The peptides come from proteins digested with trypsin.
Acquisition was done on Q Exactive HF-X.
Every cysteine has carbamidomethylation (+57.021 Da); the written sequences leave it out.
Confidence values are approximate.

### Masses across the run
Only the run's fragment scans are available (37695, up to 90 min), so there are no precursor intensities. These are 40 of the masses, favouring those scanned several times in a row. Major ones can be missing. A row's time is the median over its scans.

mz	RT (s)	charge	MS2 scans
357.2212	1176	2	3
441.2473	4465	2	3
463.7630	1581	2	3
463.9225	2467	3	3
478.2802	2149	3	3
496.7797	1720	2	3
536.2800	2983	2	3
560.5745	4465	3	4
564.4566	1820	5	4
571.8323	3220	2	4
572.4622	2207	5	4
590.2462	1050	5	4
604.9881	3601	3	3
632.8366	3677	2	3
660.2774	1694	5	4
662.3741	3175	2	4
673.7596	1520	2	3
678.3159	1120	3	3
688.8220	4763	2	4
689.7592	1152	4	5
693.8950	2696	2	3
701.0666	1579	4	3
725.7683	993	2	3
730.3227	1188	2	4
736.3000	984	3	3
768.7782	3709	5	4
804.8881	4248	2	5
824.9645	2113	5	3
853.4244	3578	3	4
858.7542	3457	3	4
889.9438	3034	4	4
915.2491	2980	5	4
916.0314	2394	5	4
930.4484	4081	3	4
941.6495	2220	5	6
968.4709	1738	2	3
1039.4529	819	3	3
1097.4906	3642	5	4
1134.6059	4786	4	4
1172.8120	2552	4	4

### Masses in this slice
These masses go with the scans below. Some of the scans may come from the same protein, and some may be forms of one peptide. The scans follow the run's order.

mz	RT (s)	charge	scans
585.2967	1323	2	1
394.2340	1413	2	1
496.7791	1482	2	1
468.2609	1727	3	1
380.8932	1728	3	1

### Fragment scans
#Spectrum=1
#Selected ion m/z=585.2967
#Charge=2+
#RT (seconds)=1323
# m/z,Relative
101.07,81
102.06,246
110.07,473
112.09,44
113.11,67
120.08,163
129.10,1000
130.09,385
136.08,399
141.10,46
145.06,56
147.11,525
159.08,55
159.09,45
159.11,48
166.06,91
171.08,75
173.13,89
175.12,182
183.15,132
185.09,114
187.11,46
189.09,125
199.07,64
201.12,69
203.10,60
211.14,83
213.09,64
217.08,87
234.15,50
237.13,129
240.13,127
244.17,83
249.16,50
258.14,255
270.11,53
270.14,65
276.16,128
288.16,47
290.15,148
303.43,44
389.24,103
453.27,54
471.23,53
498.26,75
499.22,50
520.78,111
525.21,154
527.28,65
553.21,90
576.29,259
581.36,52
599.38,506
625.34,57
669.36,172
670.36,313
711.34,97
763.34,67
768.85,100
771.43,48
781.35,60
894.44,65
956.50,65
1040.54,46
Fragment ions:
| m/z | ion |
|---|---|
| 147.11 | y1 |
| 276.16 | y2 |
| 389.24 | y3 |
| 1040.54 | y8 |
| 520.78 | y8++ |
| 471.23 | b4 |
| 781.35 | b6 |
| 894.44 | b7 |
| 129.10 | y1-H2O |
| 130.09 | y1-NH3 |
| 258.14 | y2-H2O |
| 763.34 | b6-H2O |
| 102.06 | a1 |
| 576.29 | precursor-H2O++ |
| 120.08 | imm. F |
| 136.08 | imm. Y |
First choice: EPLMYFIEK
How sure: 75%
Could also be: RSESFSSIEK 5%; anything else 20%
The fragments do not clearly separate these candidates.

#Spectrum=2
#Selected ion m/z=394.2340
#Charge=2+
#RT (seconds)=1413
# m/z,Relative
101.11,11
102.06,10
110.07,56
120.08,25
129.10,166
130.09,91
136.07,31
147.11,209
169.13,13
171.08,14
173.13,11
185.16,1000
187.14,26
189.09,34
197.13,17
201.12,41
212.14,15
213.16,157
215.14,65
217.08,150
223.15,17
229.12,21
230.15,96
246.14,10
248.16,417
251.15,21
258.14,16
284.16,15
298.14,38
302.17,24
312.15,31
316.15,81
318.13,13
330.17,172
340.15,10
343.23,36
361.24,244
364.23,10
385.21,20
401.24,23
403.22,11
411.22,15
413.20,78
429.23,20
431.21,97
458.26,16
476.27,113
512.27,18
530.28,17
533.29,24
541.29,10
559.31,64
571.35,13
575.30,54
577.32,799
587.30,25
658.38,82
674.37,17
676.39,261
Fragment ions:
| m/z | ion |
|---|---|
| 147.11 | y1 |
| 248.16 | y2 |
| 361.24 | y3 |
| 201.12 | b2 |
| 330.17 | b3 |
| 129.10 | y1-H2O |
| 130.09 | y1-NH3 |
| 230.15 | y2-H2O |
| 343.23 | y3-H2O |
| 312.15 | b3-H2O |
| 173.13 | a2 |
| 302.17 | a3 |
| 101.11 | imm. K |
| 102.06 | imm. E |
First choice: VTEPLTK
How sure: 45%
Could also be: anything else 55%

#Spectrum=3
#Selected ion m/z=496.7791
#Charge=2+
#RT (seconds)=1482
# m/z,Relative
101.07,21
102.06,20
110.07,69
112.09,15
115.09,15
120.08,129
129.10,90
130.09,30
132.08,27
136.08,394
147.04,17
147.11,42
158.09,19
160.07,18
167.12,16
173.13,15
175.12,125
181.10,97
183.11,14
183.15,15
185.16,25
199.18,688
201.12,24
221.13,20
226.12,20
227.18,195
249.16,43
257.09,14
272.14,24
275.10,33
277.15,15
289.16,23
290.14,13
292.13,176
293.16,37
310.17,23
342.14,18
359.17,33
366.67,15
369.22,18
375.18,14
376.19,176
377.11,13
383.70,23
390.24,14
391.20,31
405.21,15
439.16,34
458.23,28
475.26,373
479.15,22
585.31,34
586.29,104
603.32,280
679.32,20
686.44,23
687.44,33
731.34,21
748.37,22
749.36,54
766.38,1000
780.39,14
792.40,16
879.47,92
Fragment ions:
| m/z | ion |
|---|---|
| 175.12 | y1 |
| 289.16 | y2 |
| 376.19 | y3 |
| 475.26 | y4 |
| 603.32 | y5 |
| 766.38 | y6 |
| 383.70 | y6++ |
| 879.47 | y7 |
| 227.18 | b2 |
| 390.24 | b3 |
| 158.09 | y1-NH3 |
| 272.14 | y2-NH3 |
| 359.17 | y3-NH3 |
| 458.23 | y4-NH3 |
| 585.31 | y5-H2O |
| 586.29 | y5-NH3 |
| 293.16 | y5-H2O++ |
| 748.37 | y6-H2O |
| 749.36 | y6-NH3 |
| 375.18 | y6-NH3++ |
| 199.18 | a2 |
| 249.16 | internal-IY-CO |
| 277.15 | internal-IY |
| 292.13 | internal-YQ |
| 391.20 | internal-YQV |
| 405.21 | internal-IYQ |
| 101.07 | imm. Q |
| 112.09 | imm. R-NH3 |
| 136.08 | imm. Y |
First choice: LIYQVSNR
How sure: 99%

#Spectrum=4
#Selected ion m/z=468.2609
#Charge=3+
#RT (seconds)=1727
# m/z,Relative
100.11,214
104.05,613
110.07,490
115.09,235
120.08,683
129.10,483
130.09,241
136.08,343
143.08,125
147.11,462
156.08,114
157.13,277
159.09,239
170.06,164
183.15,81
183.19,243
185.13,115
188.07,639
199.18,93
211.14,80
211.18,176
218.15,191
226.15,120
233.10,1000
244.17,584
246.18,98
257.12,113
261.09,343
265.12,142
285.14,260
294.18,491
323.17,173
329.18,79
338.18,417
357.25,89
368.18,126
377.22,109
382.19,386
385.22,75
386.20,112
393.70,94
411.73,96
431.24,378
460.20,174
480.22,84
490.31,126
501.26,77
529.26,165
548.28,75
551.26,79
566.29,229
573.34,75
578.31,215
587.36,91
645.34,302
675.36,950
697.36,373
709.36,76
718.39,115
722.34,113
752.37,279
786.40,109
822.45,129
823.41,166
Fragment ions: -
First choice: not identified

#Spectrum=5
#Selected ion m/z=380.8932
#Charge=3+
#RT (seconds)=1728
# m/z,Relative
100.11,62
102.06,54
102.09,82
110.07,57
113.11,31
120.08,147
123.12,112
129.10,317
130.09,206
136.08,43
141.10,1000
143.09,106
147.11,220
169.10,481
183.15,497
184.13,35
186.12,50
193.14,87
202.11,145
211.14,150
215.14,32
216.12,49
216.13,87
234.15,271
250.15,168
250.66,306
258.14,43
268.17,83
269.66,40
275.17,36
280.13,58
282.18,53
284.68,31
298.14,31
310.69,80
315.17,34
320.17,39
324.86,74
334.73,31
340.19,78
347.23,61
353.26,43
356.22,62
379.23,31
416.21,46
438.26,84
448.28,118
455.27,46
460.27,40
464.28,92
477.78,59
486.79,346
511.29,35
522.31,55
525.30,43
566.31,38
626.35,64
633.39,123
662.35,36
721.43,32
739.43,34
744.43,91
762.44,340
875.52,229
Fragment ions:
| m/z | ion |
|---|---|
| 147.11 | y1 |
| 234.15 | y2 |
| 347.23 | y3 |
| 875.52 | y8 |
| 438.26 | y8++ |
| 486.79 | y9++ |
| 324.86 | y9+++ |
| 522.31 | y10++ |
| 169.10 | b2 |
| 129.10 | y1-H2O |
| 130.09 | y1-NH3 |
| 216.13 | y2-H2O |
| 477.78 | y9-H2O++ |
| 141.10 | a2 |
| 215.14 | internal-LT |
| 626.35 | internal-PQLTVS |
First choice: PAPQLTVSLSK
How sure: 55%
Could also be: PAPLQTVSLSK 45%
The peaks leave doubt about the order of one residue pair.

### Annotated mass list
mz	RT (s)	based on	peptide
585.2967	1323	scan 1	EPLMYFIEK (uncertain)
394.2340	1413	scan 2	VTEPLTK (only a guess)
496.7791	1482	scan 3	LIYQVSNR
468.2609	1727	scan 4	no label
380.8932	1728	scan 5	PAPQLTVSLSK (uncertain)